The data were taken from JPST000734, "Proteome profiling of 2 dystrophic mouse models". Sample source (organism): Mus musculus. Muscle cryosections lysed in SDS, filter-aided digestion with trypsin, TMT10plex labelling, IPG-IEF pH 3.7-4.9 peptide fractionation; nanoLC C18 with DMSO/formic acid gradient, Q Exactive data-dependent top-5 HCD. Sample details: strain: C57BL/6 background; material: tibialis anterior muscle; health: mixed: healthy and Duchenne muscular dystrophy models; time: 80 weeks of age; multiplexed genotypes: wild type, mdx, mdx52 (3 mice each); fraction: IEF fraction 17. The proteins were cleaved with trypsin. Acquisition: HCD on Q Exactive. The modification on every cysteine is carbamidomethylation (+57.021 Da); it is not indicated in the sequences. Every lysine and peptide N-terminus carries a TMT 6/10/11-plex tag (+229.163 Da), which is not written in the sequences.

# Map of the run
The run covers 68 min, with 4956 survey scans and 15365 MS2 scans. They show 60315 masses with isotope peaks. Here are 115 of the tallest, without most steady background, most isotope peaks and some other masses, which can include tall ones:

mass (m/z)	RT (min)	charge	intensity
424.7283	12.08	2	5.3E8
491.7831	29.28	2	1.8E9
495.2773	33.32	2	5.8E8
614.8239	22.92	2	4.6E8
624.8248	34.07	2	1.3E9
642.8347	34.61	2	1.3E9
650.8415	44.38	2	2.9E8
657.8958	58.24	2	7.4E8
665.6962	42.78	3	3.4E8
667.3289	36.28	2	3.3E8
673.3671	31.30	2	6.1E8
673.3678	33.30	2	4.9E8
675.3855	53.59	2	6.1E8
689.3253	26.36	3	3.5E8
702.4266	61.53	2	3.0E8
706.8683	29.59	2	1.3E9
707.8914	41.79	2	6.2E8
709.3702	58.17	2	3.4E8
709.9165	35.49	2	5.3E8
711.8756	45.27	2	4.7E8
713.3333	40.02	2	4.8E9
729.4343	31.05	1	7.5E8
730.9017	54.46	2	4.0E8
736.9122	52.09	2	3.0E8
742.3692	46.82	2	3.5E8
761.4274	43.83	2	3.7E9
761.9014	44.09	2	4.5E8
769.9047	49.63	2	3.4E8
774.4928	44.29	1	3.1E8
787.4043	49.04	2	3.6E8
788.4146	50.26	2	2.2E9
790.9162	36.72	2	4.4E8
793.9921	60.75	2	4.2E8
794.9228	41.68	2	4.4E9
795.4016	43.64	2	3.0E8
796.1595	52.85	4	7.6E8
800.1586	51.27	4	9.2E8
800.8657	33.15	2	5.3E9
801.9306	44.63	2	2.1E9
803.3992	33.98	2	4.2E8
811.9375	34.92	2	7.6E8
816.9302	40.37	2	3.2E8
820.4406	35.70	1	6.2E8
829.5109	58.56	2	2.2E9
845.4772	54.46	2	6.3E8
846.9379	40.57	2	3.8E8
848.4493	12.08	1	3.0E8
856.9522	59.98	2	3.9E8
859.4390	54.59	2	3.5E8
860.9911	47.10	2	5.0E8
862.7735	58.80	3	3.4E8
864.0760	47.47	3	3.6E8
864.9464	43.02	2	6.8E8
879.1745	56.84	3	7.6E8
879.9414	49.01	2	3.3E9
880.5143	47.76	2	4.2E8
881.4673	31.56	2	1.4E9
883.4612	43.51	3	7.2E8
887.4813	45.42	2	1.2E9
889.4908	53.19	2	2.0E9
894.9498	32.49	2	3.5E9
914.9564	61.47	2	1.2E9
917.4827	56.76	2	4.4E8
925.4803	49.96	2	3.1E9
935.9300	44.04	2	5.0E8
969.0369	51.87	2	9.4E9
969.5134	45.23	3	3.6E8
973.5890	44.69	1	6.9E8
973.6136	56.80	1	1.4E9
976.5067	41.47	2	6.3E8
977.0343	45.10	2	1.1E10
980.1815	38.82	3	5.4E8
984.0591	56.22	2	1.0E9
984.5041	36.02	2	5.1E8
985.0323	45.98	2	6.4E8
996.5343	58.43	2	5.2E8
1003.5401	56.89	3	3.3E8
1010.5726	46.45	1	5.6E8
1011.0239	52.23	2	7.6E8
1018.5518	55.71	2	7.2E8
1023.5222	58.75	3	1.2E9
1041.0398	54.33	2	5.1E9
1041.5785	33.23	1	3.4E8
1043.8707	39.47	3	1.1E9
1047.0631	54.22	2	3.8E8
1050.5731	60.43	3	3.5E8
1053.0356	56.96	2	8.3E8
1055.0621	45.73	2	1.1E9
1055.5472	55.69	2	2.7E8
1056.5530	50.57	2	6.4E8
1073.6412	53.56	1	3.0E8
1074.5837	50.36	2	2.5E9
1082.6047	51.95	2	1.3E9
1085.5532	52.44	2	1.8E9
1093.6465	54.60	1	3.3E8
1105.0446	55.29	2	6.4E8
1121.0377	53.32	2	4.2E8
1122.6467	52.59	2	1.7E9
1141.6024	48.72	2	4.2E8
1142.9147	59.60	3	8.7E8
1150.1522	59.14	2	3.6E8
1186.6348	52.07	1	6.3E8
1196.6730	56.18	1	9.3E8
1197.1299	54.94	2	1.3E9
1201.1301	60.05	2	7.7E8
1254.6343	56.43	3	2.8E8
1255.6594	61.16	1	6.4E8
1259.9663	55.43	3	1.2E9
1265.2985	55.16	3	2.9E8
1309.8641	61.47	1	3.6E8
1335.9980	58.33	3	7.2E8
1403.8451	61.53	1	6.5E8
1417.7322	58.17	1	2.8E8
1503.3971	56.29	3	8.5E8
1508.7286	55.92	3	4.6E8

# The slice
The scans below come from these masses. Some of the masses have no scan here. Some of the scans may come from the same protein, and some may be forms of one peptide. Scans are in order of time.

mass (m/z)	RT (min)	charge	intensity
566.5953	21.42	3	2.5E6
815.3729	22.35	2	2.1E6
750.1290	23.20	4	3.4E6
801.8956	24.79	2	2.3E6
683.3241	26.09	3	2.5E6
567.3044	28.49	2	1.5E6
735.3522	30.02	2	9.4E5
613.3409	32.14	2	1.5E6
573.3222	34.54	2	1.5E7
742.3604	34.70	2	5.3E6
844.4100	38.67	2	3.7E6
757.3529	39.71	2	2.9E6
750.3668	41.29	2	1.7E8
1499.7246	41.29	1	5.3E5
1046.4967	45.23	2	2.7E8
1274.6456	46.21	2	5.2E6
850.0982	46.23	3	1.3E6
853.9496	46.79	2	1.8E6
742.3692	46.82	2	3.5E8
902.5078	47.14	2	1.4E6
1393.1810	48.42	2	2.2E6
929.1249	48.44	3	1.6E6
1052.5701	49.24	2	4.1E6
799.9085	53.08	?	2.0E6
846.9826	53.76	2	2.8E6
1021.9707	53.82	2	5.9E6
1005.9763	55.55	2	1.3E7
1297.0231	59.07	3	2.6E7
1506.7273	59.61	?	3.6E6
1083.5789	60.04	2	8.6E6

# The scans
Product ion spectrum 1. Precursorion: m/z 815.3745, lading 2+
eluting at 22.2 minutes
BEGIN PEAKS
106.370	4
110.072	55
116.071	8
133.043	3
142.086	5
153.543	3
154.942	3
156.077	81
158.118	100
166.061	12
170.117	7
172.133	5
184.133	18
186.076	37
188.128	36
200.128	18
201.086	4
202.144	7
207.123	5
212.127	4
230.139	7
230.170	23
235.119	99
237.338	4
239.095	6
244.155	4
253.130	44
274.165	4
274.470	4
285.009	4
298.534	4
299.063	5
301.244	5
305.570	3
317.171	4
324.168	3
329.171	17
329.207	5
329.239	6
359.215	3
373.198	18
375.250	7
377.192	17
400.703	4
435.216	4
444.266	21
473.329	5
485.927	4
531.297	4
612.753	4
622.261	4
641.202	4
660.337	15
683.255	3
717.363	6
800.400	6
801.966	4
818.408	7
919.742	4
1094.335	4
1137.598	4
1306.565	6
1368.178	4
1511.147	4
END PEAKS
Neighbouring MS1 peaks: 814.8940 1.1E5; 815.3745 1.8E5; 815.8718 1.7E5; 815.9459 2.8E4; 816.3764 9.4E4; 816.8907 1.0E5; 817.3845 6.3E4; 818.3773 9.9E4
Identified fragments:
- y1 +H, 156.077
- y2 +P, 253.130
- y3 +A, 324.168
- b1 +V, 329.239
- b2 +D, 444.266
- b3 +S, 531.297
- b4 +E, 660.337
- b5 +G, 717.363
- b6 +T, 818.408
- y2-H2O, 235.119
- b6-H2O, 800.400
- a1, 301.244
- immonium H, 110.072
- immonium C(cam), 133.043
- cleaved tag, 230.170
Match: VDSEGTCAEQAPH
Assignment confidence: almost certain, 99%

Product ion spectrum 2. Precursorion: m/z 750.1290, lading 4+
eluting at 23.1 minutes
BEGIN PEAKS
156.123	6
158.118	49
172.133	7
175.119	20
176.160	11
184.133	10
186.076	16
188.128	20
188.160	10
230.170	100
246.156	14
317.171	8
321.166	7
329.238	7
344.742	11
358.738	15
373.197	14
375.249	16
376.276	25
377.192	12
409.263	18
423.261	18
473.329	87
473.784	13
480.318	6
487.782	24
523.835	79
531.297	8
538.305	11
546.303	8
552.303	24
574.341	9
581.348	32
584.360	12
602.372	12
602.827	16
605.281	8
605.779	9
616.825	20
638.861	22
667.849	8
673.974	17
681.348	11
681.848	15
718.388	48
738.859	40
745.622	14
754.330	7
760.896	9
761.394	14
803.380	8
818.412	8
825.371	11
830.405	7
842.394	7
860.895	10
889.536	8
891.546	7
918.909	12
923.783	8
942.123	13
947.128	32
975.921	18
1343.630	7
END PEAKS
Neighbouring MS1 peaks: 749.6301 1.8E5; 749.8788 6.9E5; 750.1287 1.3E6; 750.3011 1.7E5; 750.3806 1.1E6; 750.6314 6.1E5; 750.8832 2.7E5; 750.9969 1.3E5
Identified fragments:
- y1 +K, 376.276
- y2 +P, 473.329
- y3 +E, 602.372
- y4 2+ +K, 480.318
- y5 2+ +S, 523.835
- y6 2+ +D, 581.348
- y7 2+ +D, 638.861
- y9 2+ +ED, 760.896
- y10 2+ +D, 818.412
- b2 2+ +KE, 358.738
- b3 2+ +E, 423.261
- b4 2+ +E, 487.782
- b5 2+ +E, 552.303
- b6 2+ +E, 616.825
- b7 2+ +E, 681.348
- b8 2+ +D, 738.859
- b9 2+ +E, 803.380
- b10 2+ +D, 860.895
- b12 2+ +DD, 975.921
- y3-H2O, 584.360
- p-NH3 4+, 745.622
- int. SKE, 574.341
- cleaved tag, 230.170
- b7 2+ isotope, 681.848
- y9 2+ isotope, 761.394
Match: KEEEEEEDEDDDSKEPK selected as M+1
Assignment confidence: almost certain, 99%

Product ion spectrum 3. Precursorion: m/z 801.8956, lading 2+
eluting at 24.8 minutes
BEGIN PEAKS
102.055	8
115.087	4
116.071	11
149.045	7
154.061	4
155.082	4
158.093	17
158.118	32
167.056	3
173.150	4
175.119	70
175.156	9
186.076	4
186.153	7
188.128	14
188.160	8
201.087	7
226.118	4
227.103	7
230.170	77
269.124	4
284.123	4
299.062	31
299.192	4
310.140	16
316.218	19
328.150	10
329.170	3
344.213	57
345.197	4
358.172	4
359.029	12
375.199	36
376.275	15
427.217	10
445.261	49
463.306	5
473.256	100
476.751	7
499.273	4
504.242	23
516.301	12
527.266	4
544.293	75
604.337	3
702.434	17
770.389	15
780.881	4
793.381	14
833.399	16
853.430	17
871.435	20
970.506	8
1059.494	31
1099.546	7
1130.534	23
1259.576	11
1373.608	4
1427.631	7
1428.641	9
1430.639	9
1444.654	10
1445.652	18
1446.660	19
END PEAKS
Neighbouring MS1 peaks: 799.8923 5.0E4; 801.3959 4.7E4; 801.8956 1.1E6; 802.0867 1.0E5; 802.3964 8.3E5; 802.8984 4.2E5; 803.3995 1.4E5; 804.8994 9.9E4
Identified fragments:
- y1 +R, 175.119
- y3 +AE, 375.199
- y4 +E, 504.242
- y7 +TVE, 833.399
- y9 +PE, 1059.494
- y10 +A, 1130.534
- y11 +E, 1259.576
- b1 +N, 344.213
- b2 +E, 473.256
- b3 +A, 544.293
- b5 +PE, 770.389
- b6 +T, 871.435
- b7 +V, 970.506
- b8 +E, 1099.546
- y1-NH3, 158.093
- y3-NH3, 358.172
- b3-NH3, 527.266
- b6-H2O, 853.430
- a1, 316.218
- a2, 445.261
- a3, 516.301
- p-NH3 2+, 793.381
- int. EA, 201.087
- int. PE, 227.103
- int. PET-H2O, 310.140
- int. PET, 328.150
- int. PETV, 427.217
- immonium E, 102.055
- cleaved tag, 230.170
Match: NEAPETVEEAER
Assignment confidence: almost certain, 99%

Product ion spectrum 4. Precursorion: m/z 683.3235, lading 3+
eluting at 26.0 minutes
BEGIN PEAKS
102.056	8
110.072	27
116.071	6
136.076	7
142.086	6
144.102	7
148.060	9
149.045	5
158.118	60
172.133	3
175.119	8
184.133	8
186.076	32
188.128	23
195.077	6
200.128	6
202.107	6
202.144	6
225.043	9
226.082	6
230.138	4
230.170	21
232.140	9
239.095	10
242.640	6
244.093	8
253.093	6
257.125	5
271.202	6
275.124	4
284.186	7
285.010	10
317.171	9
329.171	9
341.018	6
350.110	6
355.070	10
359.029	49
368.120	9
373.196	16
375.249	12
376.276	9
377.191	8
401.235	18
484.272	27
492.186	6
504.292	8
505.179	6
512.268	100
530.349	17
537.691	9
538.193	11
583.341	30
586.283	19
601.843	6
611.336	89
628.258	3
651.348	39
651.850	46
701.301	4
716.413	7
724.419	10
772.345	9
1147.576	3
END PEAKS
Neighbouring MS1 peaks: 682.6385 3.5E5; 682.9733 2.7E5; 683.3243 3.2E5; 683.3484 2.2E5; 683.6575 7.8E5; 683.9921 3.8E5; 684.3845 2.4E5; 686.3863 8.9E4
Identified fragments: -
Match: not identified

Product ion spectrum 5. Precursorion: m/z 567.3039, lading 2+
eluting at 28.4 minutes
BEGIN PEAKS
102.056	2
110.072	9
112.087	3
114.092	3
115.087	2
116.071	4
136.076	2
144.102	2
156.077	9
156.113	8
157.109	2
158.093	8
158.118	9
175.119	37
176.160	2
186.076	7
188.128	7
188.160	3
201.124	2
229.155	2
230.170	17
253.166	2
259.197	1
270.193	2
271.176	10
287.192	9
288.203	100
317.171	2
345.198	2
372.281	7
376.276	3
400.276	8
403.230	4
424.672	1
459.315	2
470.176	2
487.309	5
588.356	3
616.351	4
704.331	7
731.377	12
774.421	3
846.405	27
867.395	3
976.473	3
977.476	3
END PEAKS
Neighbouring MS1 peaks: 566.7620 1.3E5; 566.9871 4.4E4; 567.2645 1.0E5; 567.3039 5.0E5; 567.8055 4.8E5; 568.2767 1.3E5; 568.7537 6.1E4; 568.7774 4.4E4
Identified fragments:
- y1 +R, 175.119
- y2 +I, 288.203
- y3 +D, 403.230
- b1 +G, 287.192
- b2 +L, 400.276
- b3 +S, 487.309
- b4 +E, 616.351
- b5 +D, 731.377
- b6 +D, 846.405
- y1-H2O, 157.109
- y1-NH3, 158.093
- y2-H2O, 270.193
- y2-NH3, 271.176
- a1, 259.197
- a2, 372.281
- a3, 459.315
- a4, 588.356
- int. LS, 201.124
- immonium E, 102.056
- immonium R-NH3, 112.087
- cleaved tag, 230.170
Match: GLSEDDIR
Assignment confidence: almost certain, 99%

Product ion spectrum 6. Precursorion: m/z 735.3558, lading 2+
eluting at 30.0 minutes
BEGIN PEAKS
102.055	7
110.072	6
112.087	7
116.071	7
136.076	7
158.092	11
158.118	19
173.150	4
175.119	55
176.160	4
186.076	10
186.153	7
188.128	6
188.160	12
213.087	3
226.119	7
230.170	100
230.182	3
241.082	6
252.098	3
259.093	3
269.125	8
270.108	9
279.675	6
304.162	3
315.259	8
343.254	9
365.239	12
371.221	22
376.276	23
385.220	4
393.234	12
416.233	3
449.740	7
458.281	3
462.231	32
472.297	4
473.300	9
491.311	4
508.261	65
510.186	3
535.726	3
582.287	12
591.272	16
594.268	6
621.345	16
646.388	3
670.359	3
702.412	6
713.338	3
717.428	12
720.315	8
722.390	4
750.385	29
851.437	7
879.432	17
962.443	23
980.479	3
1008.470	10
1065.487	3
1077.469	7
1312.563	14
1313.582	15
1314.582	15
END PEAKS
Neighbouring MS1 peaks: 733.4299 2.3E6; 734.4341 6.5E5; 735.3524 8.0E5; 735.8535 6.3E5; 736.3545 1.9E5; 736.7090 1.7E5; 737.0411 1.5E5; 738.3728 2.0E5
Identified fragments:
- y1 +R, 175.119
- y2 +E, 304.162
- y4 +GT, 462.231
- y5 +E, 591.272
- y6 +E, 720.315
- y8 +IE, 962.443
- y9 +D, 1077.469
- b1 +Y, 393.234
- b2 +D, 508.261
- b3 +I, 621.345
- b4 +E, 750.385
- b5 +E, 879.432
- b6 +E, 1008.470
- b7 +G, 1065.487
- y1-NH3, 158.092
- a1, 365.239
- a4, 722.390
- a5, 851.437
- a6, 980.479
- int. EE-H2O, 241.082
- int. EE, 259.093
- immonium E, 102.055
- immonium R-NH3, 112.087
- immonium Y, 136.076
- cleaved tag, 230.170
Match: YDIEEEGTER
Assignment confidence: almost certain, 99%

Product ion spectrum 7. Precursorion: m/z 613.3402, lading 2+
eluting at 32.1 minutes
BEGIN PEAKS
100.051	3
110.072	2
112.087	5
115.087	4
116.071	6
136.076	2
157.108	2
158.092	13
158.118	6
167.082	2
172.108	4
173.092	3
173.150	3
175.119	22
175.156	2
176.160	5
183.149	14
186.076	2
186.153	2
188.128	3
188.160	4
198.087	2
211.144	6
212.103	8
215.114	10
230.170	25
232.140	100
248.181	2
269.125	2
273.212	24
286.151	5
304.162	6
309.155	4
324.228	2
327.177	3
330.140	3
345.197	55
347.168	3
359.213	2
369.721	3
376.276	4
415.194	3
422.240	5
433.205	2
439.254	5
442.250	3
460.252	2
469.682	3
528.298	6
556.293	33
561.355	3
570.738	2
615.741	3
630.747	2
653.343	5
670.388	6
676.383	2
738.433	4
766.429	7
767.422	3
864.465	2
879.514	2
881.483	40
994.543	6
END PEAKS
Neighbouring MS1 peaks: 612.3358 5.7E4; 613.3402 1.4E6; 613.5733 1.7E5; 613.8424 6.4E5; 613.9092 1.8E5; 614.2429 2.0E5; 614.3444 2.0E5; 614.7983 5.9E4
Identified fragments:
- y1 +R, 175.119
- y2 +G, 232.140
- y3 +D, 347.168
- y4 +I, 460.252
- y6 +PI, 670.388
- y8 +PN, 881.483
- b1 +D, 345.197
- b2 +P, 442.250
- b3 +N, 556.293
- b4 +P, 653.343
- b5 +I, 766.429
- b6 +I, 879.514
- b7 +D, 994.543
- y1-H2O, 157.108
- y1-NH3, 158.092
- y2-NH3, 215.114
- y3-NH3, 330.140
- y8-NH3, 864.465
- a3, 528.298
- a5, 738.433
- int. PI-CO, 183.149
- int. PI, 211.144
- int. PN, 212.103
- int. PNP, 309.155
- int. PII, 324.228
- int. PNPI, 422.240
- int. PIID, 439.254
- immonium R-NH3, 112.087
- cleaved tag, 230.170
Match: DPNPIIDGR
Assignment confidence: almost certain, 99%

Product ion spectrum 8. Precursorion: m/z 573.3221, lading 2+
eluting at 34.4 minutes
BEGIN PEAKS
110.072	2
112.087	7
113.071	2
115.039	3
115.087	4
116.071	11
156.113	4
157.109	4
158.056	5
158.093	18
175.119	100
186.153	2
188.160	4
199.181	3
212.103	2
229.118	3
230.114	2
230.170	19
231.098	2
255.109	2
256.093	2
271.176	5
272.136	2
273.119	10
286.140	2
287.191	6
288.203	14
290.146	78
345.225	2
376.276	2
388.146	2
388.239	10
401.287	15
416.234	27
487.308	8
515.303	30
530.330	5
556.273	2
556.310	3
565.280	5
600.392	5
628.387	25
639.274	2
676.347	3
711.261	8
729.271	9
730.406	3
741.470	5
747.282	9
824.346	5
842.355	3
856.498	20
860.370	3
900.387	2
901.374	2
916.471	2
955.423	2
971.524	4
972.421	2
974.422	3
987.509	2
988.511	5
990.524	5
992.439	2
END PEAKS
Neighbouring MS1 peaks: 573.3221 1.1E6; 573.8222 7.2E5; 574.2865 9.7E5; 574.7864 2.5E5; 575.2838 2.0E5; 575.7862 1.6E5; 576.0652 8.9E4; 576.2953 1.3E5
Identified fragments:
- y1 +R, 175.119
- y2 +D, 290.146
- y6, 730.406
- b1 +G, 287.191
- b2 +E, 416.234
- b3 +V, 515.303
- b4 +L, 628.387
- b5 +L, 741.470
- b6 +D, 856.498
- b7 +D, 971.524
- y1-H2O, 157.109
- y1-NH3, 158.093
- y2-H2O, 272.136
- y2-NH3, 273.119
- y3-NH3, 388.146
- a2, 388.239
- a3, 487.308
- a4, 600.392
- int. EV, 229.118
- immonium R-NH3, 112.087
- cleaved tag, 230.170
Match: GEVLLDDR
Assignment confidence: almost certain, 99%

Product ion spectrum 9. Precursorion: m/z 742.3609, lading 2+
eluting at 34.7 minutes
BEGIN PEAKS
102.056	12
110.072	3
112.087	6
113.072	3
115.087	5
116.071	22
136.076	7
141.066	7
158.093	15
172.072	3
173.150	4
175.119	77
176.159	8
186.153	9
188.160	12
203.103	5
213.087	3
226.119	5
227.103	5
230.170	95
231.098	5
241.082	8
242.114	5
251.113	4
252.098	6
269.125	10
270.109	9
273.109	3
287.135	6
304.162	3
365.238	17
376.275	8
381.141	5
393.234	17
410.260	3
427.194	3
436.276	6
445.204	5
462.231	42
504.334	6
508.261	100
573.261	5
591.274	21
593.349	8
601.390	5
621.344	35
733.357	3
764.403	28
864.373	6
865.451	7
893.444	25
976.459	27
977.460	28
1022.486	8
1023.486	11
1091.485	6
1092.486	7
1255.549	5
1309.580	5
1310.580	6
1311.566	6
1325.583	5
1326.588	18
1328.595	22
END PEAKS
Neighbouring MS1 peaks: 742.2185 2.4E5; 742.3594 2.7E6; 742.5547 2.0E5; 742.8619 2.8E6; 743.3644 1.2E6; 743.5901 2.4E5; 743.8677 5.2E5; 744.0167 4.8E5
Against scan 6, this peptide measures about 14.01 Da heavier. The peaks in common include scan 6's b1, b2, b3, y1, y2, y4 and y5. Moved by the same mass: that scan's b4 to 764.403, b5 to 893.444, b6 to 1022.486, y8 to 976.459, y9 to 1091.485.
Identified fragments:
- y1 +R, 175.119
- y2 +E, 304.162
- y4 +GT, 462.231
- y5 +E, 591.274
- y8 +IE(+14.02)E, 976.459
- y9 +D, 1091.485
- b1 +Y, 393.234
- b2 +D, 508.261
- b3 +I, 621.344
- b4 +E(+14.02), 764.403
- b5 +E, 893.444
- b6 +E, 1022.486
- y1-NH3, 158.093
- y2-NH3, 287.135
- y4-NH3, 445.204
- y5-H2O, 573.261
- a1, 365.238
- a3, 593.349
- a5, 865.451
- p-H2O 2+, 733.357
- int. TE-CO, 203.103
- int. TE-H2O, 213.087
- int. TE, 231.098
- int. E(+14.02)E, 273.109
- immonium E, 102.056
- immonium R-NH3, 112.087
- immonium Y, 136.076
- cleaved tag, 230.170
- y8 isotope, 977.460
- y9 isotope, 1092.486
Match: YDIE(+14.02)EEGTER
Assignment confidence: highly likely, 90%

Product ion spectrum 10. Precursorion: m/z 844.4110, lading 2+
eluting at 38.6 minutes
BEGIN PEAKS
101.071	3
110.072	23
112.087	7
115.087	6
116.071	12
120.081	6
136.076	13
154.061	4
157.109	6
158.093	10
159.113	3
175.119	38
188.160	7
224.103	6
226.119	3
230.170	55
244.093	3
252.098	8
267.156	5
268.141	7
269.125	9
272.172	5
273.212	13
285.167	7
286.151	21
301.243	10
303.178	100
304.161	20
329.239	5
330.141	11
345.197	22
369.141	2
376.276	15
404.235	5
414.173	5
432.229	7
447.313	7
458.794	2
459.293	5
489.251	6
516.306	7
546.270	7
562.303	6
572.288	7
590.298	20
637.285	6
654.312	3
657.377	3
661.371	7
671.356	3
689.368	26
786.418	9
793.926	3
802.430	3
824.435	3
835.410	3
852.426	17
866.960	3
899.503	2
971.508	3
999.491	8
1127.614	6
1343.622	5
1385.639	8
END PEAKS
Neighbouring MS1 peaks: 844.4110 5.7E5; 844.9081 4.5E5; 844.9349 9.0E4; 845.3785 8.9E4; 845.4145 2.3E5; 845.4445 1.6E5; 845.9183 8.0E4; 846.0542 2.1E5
Identified fragments:
- y1 +R, 175.119
- y2 +Q, 303.178
- y12, 1343.622
- b1 +D, 345.197
- b2 +S, 432.229
- b3 +G, 489.251
- b4 +T, 590.298
- b5 +V, 689.368
- b6 +Y, 852.426
- b7 +F, 999.491
- b11, 1385.639
- y1-H2O, 157.109
- y1-NH3, 158.093
- y2-H2O, 285.167
- y2-NH3, 286.151
- b4-H2O, 572.288
- b5-H2O, 671.356
- a2, 404.235
- a4, 562.303
- a5, 661.371
- a6, 824.435
- a7, 971.508
- p-H2O 2+, 835.410
- int. DQ, 244.093
- immonium Q, 101.071
- immonium R-NH3, 112.087
- immonium F, 120.081
- immonium Y, 136.076
- cleaved tag, 230.170
Match: DSGTVYFE(+14.02)AGDQR
Assignment confidence: highly likely, 90%

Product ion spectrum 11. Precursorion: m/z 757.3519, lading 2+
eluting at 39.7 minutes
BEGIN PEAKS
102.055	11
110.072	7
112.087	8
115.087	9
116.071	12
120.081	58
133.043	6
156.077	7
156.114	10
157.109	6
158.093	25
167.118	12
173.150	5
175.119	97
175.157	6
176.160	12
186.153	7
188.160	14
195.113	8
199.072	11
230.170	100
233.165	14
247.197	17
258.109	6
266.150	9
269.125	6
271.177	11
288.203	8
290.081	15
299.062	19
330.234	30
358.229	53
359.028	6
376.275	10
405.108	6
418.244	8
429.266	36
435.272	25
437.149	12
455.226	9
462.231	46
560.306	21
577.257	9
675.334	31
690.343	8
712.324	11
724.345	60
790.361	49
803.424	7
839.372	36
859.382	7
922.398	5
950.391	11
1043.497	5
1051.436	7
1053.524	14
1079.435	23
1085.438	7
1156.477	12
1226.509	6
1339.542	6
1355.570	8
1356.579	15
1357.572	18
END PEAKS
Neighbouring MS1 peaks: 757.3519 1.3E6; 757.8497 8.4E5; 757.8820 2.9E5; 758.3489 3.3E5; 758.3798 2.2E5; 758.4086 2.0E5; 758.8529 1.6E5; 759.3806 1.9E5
Identified fragments:
- y1 +R, 175.119
- y2 +L, 288.203
- y3 +F, 435.272
- y5 +CE, 724.345
- y6 +D, 839.372
- y8 +MD, 1085.438
- y9 +A, 1156.477
- b1 +Q, 358.229
- b2 +A, 429.266
- b3 +M, 560.306
- b4 +D, 675.334
- b5 +D, 790.361
- b6 +C, 950.391
- b7 +E, 1079.435
- b8 +F, 1226.509
- y1-H2O, 157.109
- y1-NH3, 158.093
- y2-NH3, 271.177
- y3-NH3, 418.244
- a1, 330.234
- a6, 922.398
- a7, 1051.436
- int. CE, 290.081
- int. DCE, 405.108
- int. CEF, 437.149
- immonium E, 102.055
- immonium R-NH3, 112.087
- immonium F, 120.081
- immonium C(cam), 133.043
- cleaved tag, 230.170
Match: QAMDDCEFLR
Assignment confidence: almost certain, 99%

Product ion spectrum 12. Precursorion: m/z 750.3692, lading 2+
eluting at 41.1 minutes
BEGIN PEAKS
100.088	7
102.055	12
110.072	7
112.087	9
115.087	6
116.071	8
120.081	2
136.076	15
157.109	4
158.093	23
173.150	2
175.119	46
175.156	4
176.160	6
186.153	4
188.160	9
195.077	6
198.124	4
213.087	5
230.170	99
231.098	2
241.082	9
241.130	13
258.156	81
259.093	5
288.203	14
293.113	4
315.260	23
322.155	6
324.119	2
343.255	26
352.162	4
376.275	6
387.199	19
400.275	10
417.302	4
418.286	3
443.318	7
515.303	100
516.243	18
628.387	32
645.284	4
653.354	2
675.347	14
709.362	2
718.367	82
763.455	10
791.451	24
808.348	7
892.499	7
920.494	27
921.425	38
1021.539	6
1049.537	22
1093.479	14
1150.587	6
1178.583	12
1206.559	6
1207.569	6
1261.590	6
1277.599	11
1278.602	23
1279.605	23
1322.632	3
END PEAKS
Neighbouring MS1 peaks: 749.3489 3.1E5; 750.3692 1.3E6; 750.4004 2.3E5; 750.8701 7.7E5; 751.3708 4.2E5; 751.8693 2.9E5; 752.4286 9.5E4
Identified fragments:
- y1 +R, 175.119
- y2 +M(+15.99), 322.155
- b1 +L, 343.255
- b2 +G, 400.275
- b3 +D, 515.303
- b4 +L, 628.387
- b5 +Y, 791.451
- b6 +E, 920.494
- b7 +E, 1049.537
- b8 +E, 1178.583
- y1-H2O, 157.109
- y1-NH3, 158.093
- y2-CH4SO, 258.156
- y3-CH4SO, 387.199
- y4-CH4SO, 516.243
- y5-CH4SO, 645.284
- y6-CH4SO, 808.348
- y9-CH4SO, 1093.479
- a1, 315.260
- a5, 763.455
- a6, 892.499
- a7, 1021.539
- a8, 1150.587
- p-CH4SO 2+, 718.367
- immonium E, 102.055
- immonium R-NH3, 112.087
- immonium Y, 136.076
- cleaved tag, 230.170
Match: LGDLYEEEM(+15.99)R
Assignment confidence: almost certain, 99%

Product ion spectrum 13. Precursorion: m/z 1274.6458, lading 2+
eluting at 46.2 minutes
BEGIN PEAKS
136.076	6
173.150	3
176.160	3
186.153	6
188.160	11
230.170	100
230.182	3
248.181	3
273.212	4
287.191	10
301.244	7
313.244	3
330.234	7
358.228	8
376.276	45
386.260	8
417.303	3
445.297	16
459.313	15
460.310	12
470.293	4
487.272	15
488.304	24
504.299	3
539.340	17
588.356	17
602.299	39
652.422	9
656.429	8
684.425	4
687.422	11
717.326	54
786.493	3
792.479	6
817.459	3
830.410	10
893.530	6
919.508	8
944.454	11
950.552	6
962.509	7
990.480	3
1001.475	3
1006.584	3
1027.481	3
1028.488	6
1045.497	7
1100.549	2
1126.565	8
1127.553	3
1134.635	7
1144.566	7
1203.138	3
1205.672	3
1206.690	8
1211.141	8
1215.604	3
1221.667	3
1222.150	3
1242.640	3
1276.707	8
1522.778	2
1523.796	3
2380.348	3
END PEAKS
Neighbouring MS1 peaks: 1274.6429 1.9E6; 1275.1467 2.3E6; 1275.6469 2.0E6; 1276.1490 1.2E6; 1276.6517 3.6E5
Identified fragments:
- y1 +K, 376.276
- y2 +Y, 539.340
- y3 +L, 652.422
- b1 +G, 287.191
- b2 +A, 358.228
- b3 +E, 487.272
- b4 +D, 602.299
- b5 +D, 717.326
- b6 +L, 830.410
- b7 +N, 944.454
- b8 +T, 1045.497
- b9 +V, 1144.566
- b10 +A, 1215.604
- y5-CH4SO, 792.479
- y6-CH4SO, 893.530
- b8-H2O, 1027.481
- b9-H2O, 1126.565
- a2, 330.234
- p-CH4SO 2+, 1242.640
- immonium Y, 136.076
- cleaved tag, 230.170
Match: GAEDDLNTVAAGTM(+15.99)TGM(+15.99)LYK
Assignment confidence: highly likely, 90%

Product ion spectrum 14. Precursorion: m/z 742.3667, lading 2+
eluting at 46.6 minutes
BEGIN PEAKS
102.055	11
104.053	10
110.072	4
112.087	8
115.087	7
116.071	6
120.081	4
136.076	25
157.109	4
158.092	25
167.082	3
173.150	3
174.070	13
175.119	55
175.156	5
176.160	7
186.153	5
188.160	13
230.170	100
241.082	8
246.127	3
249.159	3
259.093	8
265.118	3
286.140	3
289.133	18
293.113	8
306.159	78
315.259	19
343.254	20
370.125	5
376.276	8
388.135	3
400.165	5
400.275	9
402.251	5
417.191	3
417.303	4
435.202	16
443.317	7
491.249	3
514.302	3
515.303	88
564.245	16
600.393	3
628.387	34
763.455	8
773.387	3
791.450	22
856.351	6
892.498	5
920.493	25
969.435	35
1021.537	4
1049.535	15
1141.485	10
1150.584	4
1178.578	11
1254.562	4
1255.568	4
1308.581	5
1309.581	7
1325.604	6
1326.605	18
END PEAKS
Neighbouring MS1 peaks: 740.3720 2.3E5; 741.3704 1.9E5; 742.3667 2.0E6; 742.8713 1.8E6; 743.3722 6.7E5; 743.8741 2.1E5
Relative to scan 12, this peptide measures about 16.00 Da lighter. Recurring here: that scan's b2, b3, b4, b5, b6, b7, b8 and y1.
Identified fragments:
- y1 +R, 175.119
- y2 +M, 306.159
- y3 +E, 435.202
- y4 +E, 564.245
- y6 +YE, 856.351
- y7 +L, 969.435
- y9 +GD, 1141.485
- b1 +L, 343.254
- b2 +G, 400.275
- b3 +D, 515.303
- b4 +L, 628.387
- b5 +Y, 791.450
- b6 +E, 920.493
- b7 +E, 1049.535
- b8 +E, 1178.578
- y1-H2O, 157.109
- y1-NH3, 158.092
- y2-NH3, 289.133
- y3-H2O, 417.191
- a1, 315.259
- a4, 600.393
- a5, 763.455
- a6, 892.498
- a7, 1021.537
- a8, 1150.584
- int. EE-H2O, 241.082
- int. EE, 259.093
- int. YE-CO, 265.118
- int. GDL, 286.140
- int. YE, 293.113
- int. EEE-H2O, 370.125
- int. EEE, 388.135
- immonium E, 102.055
- immonium M, 104.053
- immonium R-NH3, 112.087
- immonium Y, 136.076
- cleaved tag, 230.170
Match: LGDLYEEEMR
Assignment confidence: almost certain, 99%

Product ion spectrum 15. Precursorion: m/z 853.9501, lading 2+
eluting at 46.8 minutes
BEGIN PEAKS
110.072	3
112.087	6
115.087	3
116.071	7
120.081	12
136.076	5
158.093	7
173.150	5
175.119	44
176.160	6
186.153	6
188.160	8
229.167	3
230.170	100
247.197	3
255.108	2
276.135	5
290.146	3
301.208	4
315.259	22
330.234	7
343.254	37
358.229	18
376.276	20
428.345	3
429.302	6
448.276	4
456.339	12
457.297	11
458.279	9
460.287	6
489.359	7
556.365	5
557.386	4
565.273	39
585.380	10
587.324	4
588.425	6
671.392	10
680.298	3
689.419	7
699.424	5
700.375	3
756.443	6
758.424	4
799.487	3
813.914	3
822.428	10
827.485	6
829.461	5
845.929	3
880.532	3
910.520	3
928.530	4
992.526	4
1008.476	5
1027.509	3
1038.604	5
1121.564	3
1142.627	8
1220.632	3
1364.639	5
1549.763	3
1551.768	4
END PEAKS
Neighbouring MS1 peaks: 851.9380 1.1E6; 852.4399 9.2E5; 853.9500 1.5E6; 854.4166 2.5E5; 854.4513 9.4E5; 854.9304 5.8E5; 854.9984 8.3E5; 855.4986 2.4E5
Identified fragments:
- y1 +R, 175.119
- y2 +D, 290.146
- y4 +FQ, 565.273
- y5 +D, 680.298
- y9, 1008.476
- y12 +LEN, 1364.639
- b1 +L, 343.254
- b2 +L, 456.339
- b3 +E, 585.380
- b4 +N, 699.424
- b5 +G, 756.443
- b6 +A, 827.485
- b7 +T, 928.530
- b9 +VD, 1142.627
- y1-NH3, 158.093
- b7-H2O, 910.520
- a1, 315.259
- a2, 428.345
- a3, 557.386
- a6, 799.487
- int. FQ, 276.135
- immonium R-NH3, 112.087
- immonium F, 120.081
- cleaved tag, 230.170
Match: LLENGATVDFQDR
Assignment confidence: almost certain, 99%

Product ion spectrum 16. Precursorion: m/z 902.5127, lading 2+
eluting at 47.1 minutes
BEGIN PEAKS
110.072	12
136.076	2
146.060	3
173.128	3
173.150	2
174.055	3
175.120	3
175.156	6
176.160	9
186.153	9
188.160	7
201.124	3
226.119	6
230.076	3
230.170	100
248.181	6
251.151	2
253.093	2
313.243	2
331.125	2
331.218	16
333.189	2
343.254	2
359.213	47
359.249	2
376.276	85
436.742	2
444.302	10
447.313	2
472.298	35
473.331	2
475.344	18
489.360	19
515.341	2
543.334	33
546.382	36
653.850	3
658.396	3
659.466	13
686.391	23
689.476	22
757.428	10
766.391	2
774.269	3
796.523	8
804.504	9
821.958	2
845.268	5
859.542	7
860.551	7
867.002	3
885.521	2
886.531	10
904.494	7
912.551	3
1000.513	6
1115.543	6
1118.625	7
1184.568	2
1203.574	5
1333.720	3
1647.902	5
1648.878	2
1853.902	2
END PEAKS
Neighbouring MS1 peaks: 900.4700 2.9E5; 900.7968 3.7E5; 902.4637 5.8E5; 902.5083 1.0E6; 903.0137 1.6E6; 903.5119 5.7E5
Identified fragments:
- y1 +K, 376.276
- y2 +L, 489.360
- y4 +SI, 689.476
- y5 +D, 804.504
- y8 +AQD, 1118.625
- b1 +E, 359.213
- b2 +L, 472.298
- b3 +A, 543.334
- b4 +E(+14.02), 686.391
- b5 +A, 757.428
- b7 +QD, 1000.513
- b8 +D, 1115.543
- y1-NH3, 359.249
- b9-H2O, 1184.568
- a1, 331.218
- a2, 444.302
- a3, 515.341
- a4, 658.396
- int. SI-CO, 173.128
- int. SI, 201.124
- cleaved tag, 230.170
Match: ELAE(+14.02)AQDDSILK
Assignment confidence: highly likely, 90%

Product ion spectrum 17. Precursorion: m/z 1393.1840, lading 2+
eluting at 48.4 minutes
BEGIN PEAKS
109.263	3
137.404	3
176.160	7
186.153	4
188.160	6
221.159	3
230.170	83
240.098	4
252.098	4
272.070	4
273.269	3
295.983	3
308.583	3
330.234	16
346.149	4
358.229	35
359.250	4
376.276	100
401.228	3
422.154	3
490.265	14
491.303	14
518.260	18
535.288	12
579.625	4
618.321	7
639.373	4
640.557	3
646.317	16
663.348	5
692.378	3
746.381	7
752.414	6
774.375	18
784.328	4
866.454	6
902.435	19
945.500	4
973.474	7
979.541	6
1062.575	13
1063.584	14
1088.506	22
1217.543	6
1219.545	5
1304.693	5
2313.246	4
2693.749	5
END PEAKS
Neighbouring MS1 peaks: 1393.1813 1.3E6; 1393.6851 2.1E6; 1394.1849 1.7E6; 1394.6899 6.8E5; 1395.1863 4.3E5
Identified fragments:
- y1 +K, 376.276
- y2 +D, 491.303
- y4 +NF, 752.414
- y5 +N, 866.454
- y6 +L, 979.541
- b1 +Q, 358.229
- b2 +C, 518.260
- b3 +Q, 646.317
- b4 +Q, 774.375
- b5 +Q, 902.435
- b6 +A, 973.474
- b7 +D, 1088.506
- b8 +E, 1217.543
- y1-NH3, 359.250
- y7-CH4SO, 1062.575
- a1, 330.234
- a2, 490.265
- a3, 618.321
- a4, 746.381
- cleaved tag, 230.170
- y7-CH4SO isotope, 1063.584
Match: QCQQQADEVTEIM(+15.99)LNNFDK
Assignment confidence: almost certain, 99%

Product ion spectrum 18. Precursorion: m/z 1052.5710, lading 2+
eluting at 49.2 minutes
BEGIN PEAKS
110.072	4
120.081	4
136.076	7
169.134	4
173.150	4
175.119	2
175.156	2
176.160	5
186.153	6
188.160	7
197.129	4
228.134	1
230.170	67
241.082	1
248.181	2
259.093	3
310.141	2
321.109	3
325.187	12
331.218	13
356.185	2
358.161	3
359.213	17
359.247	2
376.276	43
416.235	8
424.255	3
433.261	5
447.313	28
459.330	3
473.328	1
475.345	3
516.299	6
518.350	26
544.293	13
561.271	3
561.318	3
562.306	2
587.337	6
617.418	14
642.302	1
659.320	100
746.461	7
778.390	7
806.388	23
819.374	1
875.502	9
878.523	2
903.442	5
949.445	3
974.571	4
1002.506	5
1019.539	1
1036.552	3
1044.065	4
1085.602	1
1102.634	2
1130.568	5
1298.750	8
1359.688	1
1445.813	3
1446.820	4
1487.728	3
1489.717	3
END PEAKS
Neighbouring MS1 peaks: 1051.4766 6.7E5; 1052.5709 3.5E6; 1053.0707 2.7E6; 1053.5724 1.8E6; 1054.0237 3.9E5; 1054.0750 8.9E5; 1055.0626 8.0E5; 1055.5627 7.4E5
Identified fragments:
- y1 +K, 376.276
- y2 +A, 447.313
- y3 +A, 518.350
- y4 +V, 617.418
- y5 +E, 746.461
- y6 +E, 875.502
- y7 +V, 974.571
- y8 +Q, 1102.634
- y10 +PV, 1298.750
- y11 +F, 1445.813
- b1 +E, 359.213
- b2 +G, 416.235
- b3 +Q, 544.293
- b4 +D, 659.320
- b5 +F, 806.388
- b6 +P, 903.442
- b7 +V, 1002.506
- b8 +Q, 1130.568
- b11 +VEE, 1487.728
- y1-NH3, 359.247
- y8-NH3, 1085.602
- a1, 331.218
- a3, 516.299
- a5, 778.390
- p-NH3 2+, 1044.065
- int. PV-CO, 169.134
- int. PV, 197.129
- int. VQ, 228.134
- int. EE-H2O, 241.082
- int. EE, 259.093
- int. PVQ, 325.187
- int. VEE, 358.161
- int. PVQV, 424.255
- immonium F, 120.081
- cleaved tag, 230.170
- y11 isotope, 1446.820
Match: EGQDFPVQVEEVAAK
Assignment confidence: almost certain, 99%

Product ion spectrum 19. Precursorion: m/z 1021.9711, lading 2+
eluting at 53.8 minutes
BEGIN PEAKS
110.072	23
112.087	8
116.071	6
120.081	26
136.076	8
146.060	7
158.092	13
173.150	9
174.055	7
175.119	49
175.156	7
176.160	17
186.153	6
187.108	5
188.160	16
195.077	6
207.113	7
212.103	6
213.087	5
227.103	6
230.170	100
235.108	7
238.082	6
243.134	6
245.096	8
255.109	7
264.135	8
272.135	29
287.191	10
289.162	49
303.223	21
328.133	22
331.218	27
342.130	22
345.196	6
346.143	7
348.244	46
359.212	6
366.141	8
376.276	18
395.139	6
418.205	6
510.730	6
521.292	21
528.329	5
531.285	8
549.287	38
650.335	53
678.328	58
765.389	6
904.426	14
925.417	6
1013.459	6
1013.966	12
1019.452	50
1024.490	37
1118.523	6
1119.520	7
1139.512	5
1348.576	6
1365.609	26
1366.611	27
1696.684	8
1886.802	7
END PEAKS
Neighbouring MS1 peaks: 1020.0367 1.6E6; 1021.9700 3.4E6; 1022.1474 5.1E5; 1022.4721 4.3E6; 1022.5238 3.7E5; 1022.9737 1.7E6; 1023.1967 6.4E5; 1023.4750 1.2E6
Identified fragments:
- y1 +R, 175.119
- y2 +N, 289.162
- y3 +E, 418.205
- y4 +L, 531.285
- y6 +SF, 765.389
- y7 +C, 925.417
- y8 +V, 1024.490
- y9 +D, 1139.512
- b1 +T, 331.218
- b2 +W(+31.99), 549.287
- b3 +E, 678.328
- b5 +PE, 904.426
- b6 +D, 1019.452
- b7 +V, 1118.523
- y1-NH3, 158.092
- y2-NH3, 272.135
- y11-NH3, 1348.576
- a1, 303.223
- a2, 521.292
- a3, 650.335
- p-NH3 2+, 1013.459
- int. SF-CO, 207.113
- int. EP, 227.103
- int. SF, 235.108
- int. LE, 243.134
- int. PED, 342.130
- int. CSF, 395.139
- immonium R-NH3, 112.087
- immonium F, 120.081
- cleaved tag, 230.170
- p-NH3 2+ isotope, 1013.966
- b7 isotope, 1119.520
Match: TW(+31.99)EPEDVCSFLENR
Assignment confidence: highly likely, 90%

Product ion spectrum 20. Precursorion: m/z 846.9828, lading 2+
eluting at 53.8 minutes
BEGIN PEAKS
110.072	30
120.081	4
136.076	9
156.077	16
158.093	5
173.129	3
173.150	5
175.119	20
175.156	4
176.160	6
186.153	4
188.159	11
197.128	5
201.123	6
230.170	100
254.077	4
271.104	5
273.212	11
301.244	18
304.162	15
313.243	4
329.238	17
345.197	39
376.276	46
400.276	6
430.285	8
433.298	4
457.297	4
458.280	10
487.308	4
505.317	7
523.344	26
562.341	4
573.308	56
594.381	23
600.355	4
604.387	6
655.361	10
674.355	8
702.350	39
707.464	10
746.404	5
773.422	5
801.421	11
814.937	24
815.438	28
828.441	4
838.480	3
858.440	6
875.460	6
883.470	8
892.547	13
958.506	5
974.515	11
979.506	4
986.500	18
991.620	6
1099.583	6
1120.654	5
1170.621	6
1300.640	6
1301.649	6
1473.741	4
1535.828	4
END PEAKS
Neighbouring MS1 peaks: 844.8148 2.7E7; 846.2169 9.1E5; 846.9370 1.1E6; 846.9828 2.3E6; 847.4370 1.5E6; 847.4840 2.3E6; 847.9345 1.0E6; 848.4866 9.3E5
Identified fragments:
- y1 +K, 376.276
- y2 +F, 523.344
- y3 +A, 594.381
- y4 +L, 707.464
- y6 +GQ, 892.547
- y7 +V, 991.620
- y8 +E, 1120.654
- b1 +D, 345.197
- b2 +L, 458.280
- b3 +D, 573.308
- b4 +E, 702.350
- b5 +V, 801.421
- b6 +G, 858.440
- b7 +Q, 986.500
- b8 +L, 1099.583
- b9 +A, 1170.621
- a2, 430.285
- a4, 674.355
- a5, 773.422
- a7, 958.506
- immonium F, 120.081
- cleaved tag, 230.170
Match: DLDEVGQLAFK
Assignment confidence: almost certain, 99%

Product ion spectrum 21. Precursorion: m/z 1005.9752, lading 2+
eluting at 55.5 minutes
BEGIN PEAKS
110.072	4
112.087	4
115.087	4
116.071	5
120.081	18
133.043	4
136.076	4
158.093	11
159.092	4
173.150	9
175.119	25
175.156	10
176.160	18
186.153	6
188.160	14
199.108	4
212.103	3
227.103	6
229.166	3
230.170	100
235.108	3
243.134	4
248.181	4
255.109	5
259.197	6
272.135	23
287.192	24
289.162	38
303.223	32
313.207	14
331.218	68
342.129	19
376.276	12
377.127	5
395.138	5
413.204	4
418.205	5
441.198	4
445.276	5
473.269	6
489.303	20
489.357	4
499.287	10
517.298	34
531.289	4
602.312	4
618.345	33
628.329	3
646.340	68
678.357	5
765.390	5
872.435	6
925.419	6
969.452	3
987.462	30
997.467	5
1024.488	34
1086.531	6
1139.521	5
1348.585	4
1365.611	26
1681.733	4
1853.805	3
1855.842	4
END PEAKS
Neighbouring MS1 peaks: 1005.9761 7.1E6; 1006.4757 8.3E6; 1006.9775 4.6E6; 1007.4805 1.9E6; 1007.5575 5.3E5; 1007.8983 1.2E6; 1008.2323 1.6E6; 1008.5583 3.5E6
Compared with scan 19, this peptide measures about 31.99 Da lighter. Shared peaks include that scan's y1, y2, y3, y4, y6, y7, y8 and y9. Moved by the same mass: that scan's b2 to 517.298, b3 to 646.340, b5 to 872.435, b6 to 987.462, b7 to 1086.531.
Identified fragments:
- y1 +R, 175.119
- y2 +N, 289.162
- y3 +E, 418.205
- y4 +L, 531.289
- y5 +F, 678.357
- y6 +S, 765.390
- y7 +C, 925.419
- y8 +V, 1024.488
- y9 +D, 1139.521
- y11 +PE, 1365.611
- b1 +T, 331.218
- b2 +W, 517.298
- b3 +E, 646.340
- b5 +PE, 872.435
- b6 +D, 987.462
- b7 +V, 1086.531
- y1-NH3, 158.093
- y2-NH3, 272.135
- y11-NH3, 1348.585
- b2-H2O, 499.287
- b3-H2O, 628.329
- b6-H2O, 969.452
- a1, 303.223
- a2, 489.303
- a3, 618.345
- p-NH3 2+, 997.467
- int. EP-CO, 199.108
- int. EP, 227.103
- int. SF, 235.108
- int. LE, 243.134
- int. PED, 342.129
- int. CSF-H2O, 377.127
- int. CSF, 395.138
- int. PEDV, 441.198
- immonium R-NH3, 112.087
- immonium F, 120.081
- immonium C(cam), 133.043
- immonium W, 159.092
- cleaved tag, 230.170
Match: TWEPEDVCSFLENR
Assignment confidence: almost certain, 99%

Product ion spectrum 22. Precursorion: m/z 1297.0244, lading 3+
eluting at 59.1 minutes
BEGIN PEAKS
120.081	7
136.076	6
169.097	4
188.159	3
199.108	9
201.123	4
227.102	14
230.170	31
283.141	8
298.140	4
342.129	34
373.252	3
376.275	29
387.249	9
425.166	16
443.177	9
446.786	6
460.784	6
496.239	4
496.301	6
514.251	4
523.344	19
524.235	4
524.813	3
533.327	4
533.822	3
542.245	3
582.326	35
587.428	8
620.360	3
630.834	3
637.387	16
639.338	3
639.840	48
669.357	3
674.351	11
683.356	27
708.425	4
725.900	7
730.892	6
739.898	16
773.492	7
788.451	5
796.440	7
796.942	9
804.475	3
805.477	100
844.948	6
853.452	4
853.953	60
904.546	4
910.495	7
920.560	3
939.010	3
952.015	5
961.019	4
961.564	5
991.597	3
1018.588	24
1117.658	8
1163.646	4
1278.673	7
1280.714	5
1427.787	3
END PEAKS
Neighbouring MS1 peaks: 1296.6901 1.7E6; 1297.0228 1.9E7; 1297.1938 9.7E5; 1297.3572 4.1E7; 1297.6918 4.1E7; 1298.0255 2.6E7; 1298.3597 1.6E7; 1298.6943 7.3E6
Identified fragments:
- y1 +K, 376.275
- y2 +F, 523.344
- y3 +N, 637.387
- y4 +A, 708.425
- y5 +P, 805.477
- y6 +V, 904.546
- y7 +G, 961.564
- y8 +G, 1018.588
- y9 +V, 1117.658
- y10 +Y, 1280.714
- y11 +F, 1427.787
- b1 +K, 587.428
- b3 +GE, 773.492
- b3 2+, 387.249
- b4 +F, 920.560
- b4 2+, 460.784
- b5 +A, 991.597
- b5 2+, 496.301
- b6 2+ +G, 524.813
- b7 +D, 1163.646
- b7 2+, 582.326
- b8 +D, 1278.673
- b8 2+, 639.840
- b9 2+ +S, 683.356
- b10 2+ +L, 739.898
- b11 2+ +L, 796.440
- b12 2+ +D, 853.953
- b13 2+ +L, 910.495
- b14 2+ +T, 961.019
- y3-NH3, 620.360
- y5-NH3, 788.451
- b8-H2O 2+, 630.834
- b9-H2O 2+, 674.351
- b10-H2O 2+, 730.892
- b12-H2O 2+, 844.948
- b14-H2O 2+, 952.015
- int. PA, 169.097
- int. TP, 199.108
- int. SL, 201.123
- int. PE, 227.102
- int. PAN, 283.141
- int. PED, 342.129
- int. TPED, 443.177
- int. PEDTV, 542.245
- immonium F, 120.081
- immonium Y, 136.076
- cleaved tag, 230.170
- b11 2+ isotope, 796.942
Match: KGEFAGDDSLLDLTPEDTVFYVGGVPANFK
Assignment confidence: almost certain, 99%

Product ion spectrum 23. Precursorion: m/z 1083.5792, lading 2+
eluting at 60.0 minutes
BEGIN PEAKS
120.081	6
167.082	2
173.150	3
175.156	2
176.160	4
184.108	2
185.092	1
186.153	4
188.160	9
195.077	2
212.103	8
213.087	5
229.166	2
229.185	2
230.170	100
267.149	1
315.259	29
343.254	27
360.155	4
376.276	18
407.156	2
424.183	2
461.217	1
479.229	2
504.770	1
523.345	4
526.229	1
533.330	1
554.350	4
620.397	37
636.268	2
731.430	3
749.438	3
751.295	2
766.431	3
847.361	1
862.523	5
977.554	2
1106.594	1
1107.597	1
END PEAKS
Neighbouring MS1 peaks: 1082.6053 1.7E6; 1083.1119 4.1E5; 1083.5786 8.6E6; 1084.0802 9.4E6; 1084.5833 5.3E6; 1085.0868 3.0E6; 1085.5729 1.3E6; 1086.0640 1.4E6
Identified fragments:
- y1 +K, 376.276
- y2 +F, 523.345
- y3 +P, 620.397
- y4 +E, 749.438
- y5 +L, 862.523
- y6 +D, 977.554
- y7 +E, 1106.594
- b1 +I, 343.254
- b3 +PN, 554.350
- b5 +PD, 766.431
- y4-H2O, 731.430
- a1, 315.259
- int. PN-CO, 184.108
- int. PD-CO, 185.092
- int. PN, 212.103
- int. PD, 213.087
- int. PDF, 360.155
- int. FFE, 424.183
- int. PDFFE, 636.268
- int. PDFFED, 751.295
- immonium F, 120.081
- cleaved tag, 230.170
- y7 isotope, 1107.597
Match: IPNPDFFEDLEPFK
Assignment confidence: almost certain, 99%

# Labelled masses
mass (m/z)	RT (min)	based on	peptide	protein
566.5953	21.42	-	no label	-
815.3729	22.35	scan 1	VDSEGTCAEQAPH	Obscn
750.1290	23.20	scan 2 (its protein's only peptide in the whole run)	KEEEEEEDEDDDSKEPK selected as M+1	Chd4 (rests on one peptide)
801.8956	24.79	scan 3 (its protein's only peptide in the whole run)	NEAPETVEEAER	Gvin1 (rests on one peptide)
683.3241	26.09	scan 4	no label	-
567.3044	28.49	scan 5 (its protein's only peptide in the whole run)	GLSEDDIR	Coq8b (rests on one peptide)
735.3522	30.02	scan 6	YDIEEEGTER	Obscn
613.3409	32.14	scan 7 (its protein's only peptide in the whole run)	DPNPIIDGR	Rbm38 (or a close relative) (rests on one peptide)
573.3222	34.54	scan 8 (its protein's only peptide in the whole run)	GEVLLDDR	Pars2 (rests on one peptide)
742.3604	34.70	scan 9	YDIE(+14.02)EEGTER	Obscn
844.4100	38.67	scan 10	DSGTVYFE(+14.02)AGDQR	Obscn
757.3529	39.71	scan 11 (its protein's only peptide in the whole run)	QAMDDCEFLR	Hip1 (rests on one peptide)
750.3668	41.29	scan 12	LGDLYEEEM(+15.99)R	Vim
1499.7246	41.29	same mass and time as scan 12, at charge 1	LGDLYEEEM(+15.99)R	Vim
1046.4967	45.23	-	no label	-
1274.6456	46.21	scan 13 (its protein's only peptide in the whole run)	GAEDDLNTVAAGTM(+15.99)TGM(+15.99)LYK	Timm23 (rests on one peptide)
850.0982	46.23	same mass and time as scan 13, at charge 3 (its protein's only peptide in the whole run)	GAEDDLNTVAAGTM(+15.99)TGM(+15.99)LYK	Timm23 (rests on one peptide)
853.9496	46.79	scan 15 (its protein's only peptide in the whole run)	LLENGATVDFQDR	Ankrd2 (rests on one peptide)
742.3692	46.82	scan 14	LGDLYEEEMR	Vim
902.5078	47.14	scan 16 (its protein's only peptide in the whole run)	ELAE(+14.02)AQDDSILK	Atp5me (rests on one peptide)
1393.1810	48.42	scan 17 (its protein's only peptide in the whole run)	QCQQQADEVTEIM(+15.99)LNNFDK	Vamp5 (rests on one peptide)
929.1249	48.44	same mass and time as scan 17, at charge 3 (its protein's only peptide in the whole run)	QCQQQADEVTEIM(+15.99)LNNFDK	Vamp5 (rests on one peptide)
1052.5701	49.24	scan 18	EGQDFPVQVEEVAAK	Obscn
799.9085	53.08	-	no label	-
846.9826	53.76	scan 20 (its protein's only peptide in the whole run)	DLDEVGQLAFK	Ascc3 (rests on one peptide)
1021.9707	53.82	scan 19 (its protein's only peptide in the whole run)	TW(+31.99)EPEDVCSFLENR	Samhd1 (rests on one peptide)
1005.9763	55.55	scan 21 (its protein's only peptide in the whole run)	TWEPEDVCSFLENR	Samhd1 (rests on one peptide)
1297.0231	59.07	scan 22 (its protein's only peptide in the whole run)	KGEFAGDDSLLDLTPEDTVFYVGGVPANFK	Lama4 (rests on one peptide)
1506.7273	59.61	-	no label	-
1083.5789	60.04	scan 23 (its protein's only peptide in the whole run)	IPNPDFFEDLEPFK	Canx (rests on one peptide)

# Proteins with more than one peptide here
- Scans 1, 6, 9, 10 and 18: 4 peptides of Obscurin (Obscn, A2AAJ9). These scans cover residues 98-110, 376-385, 2229-2243 and 3504-3516 of its 8886 residues.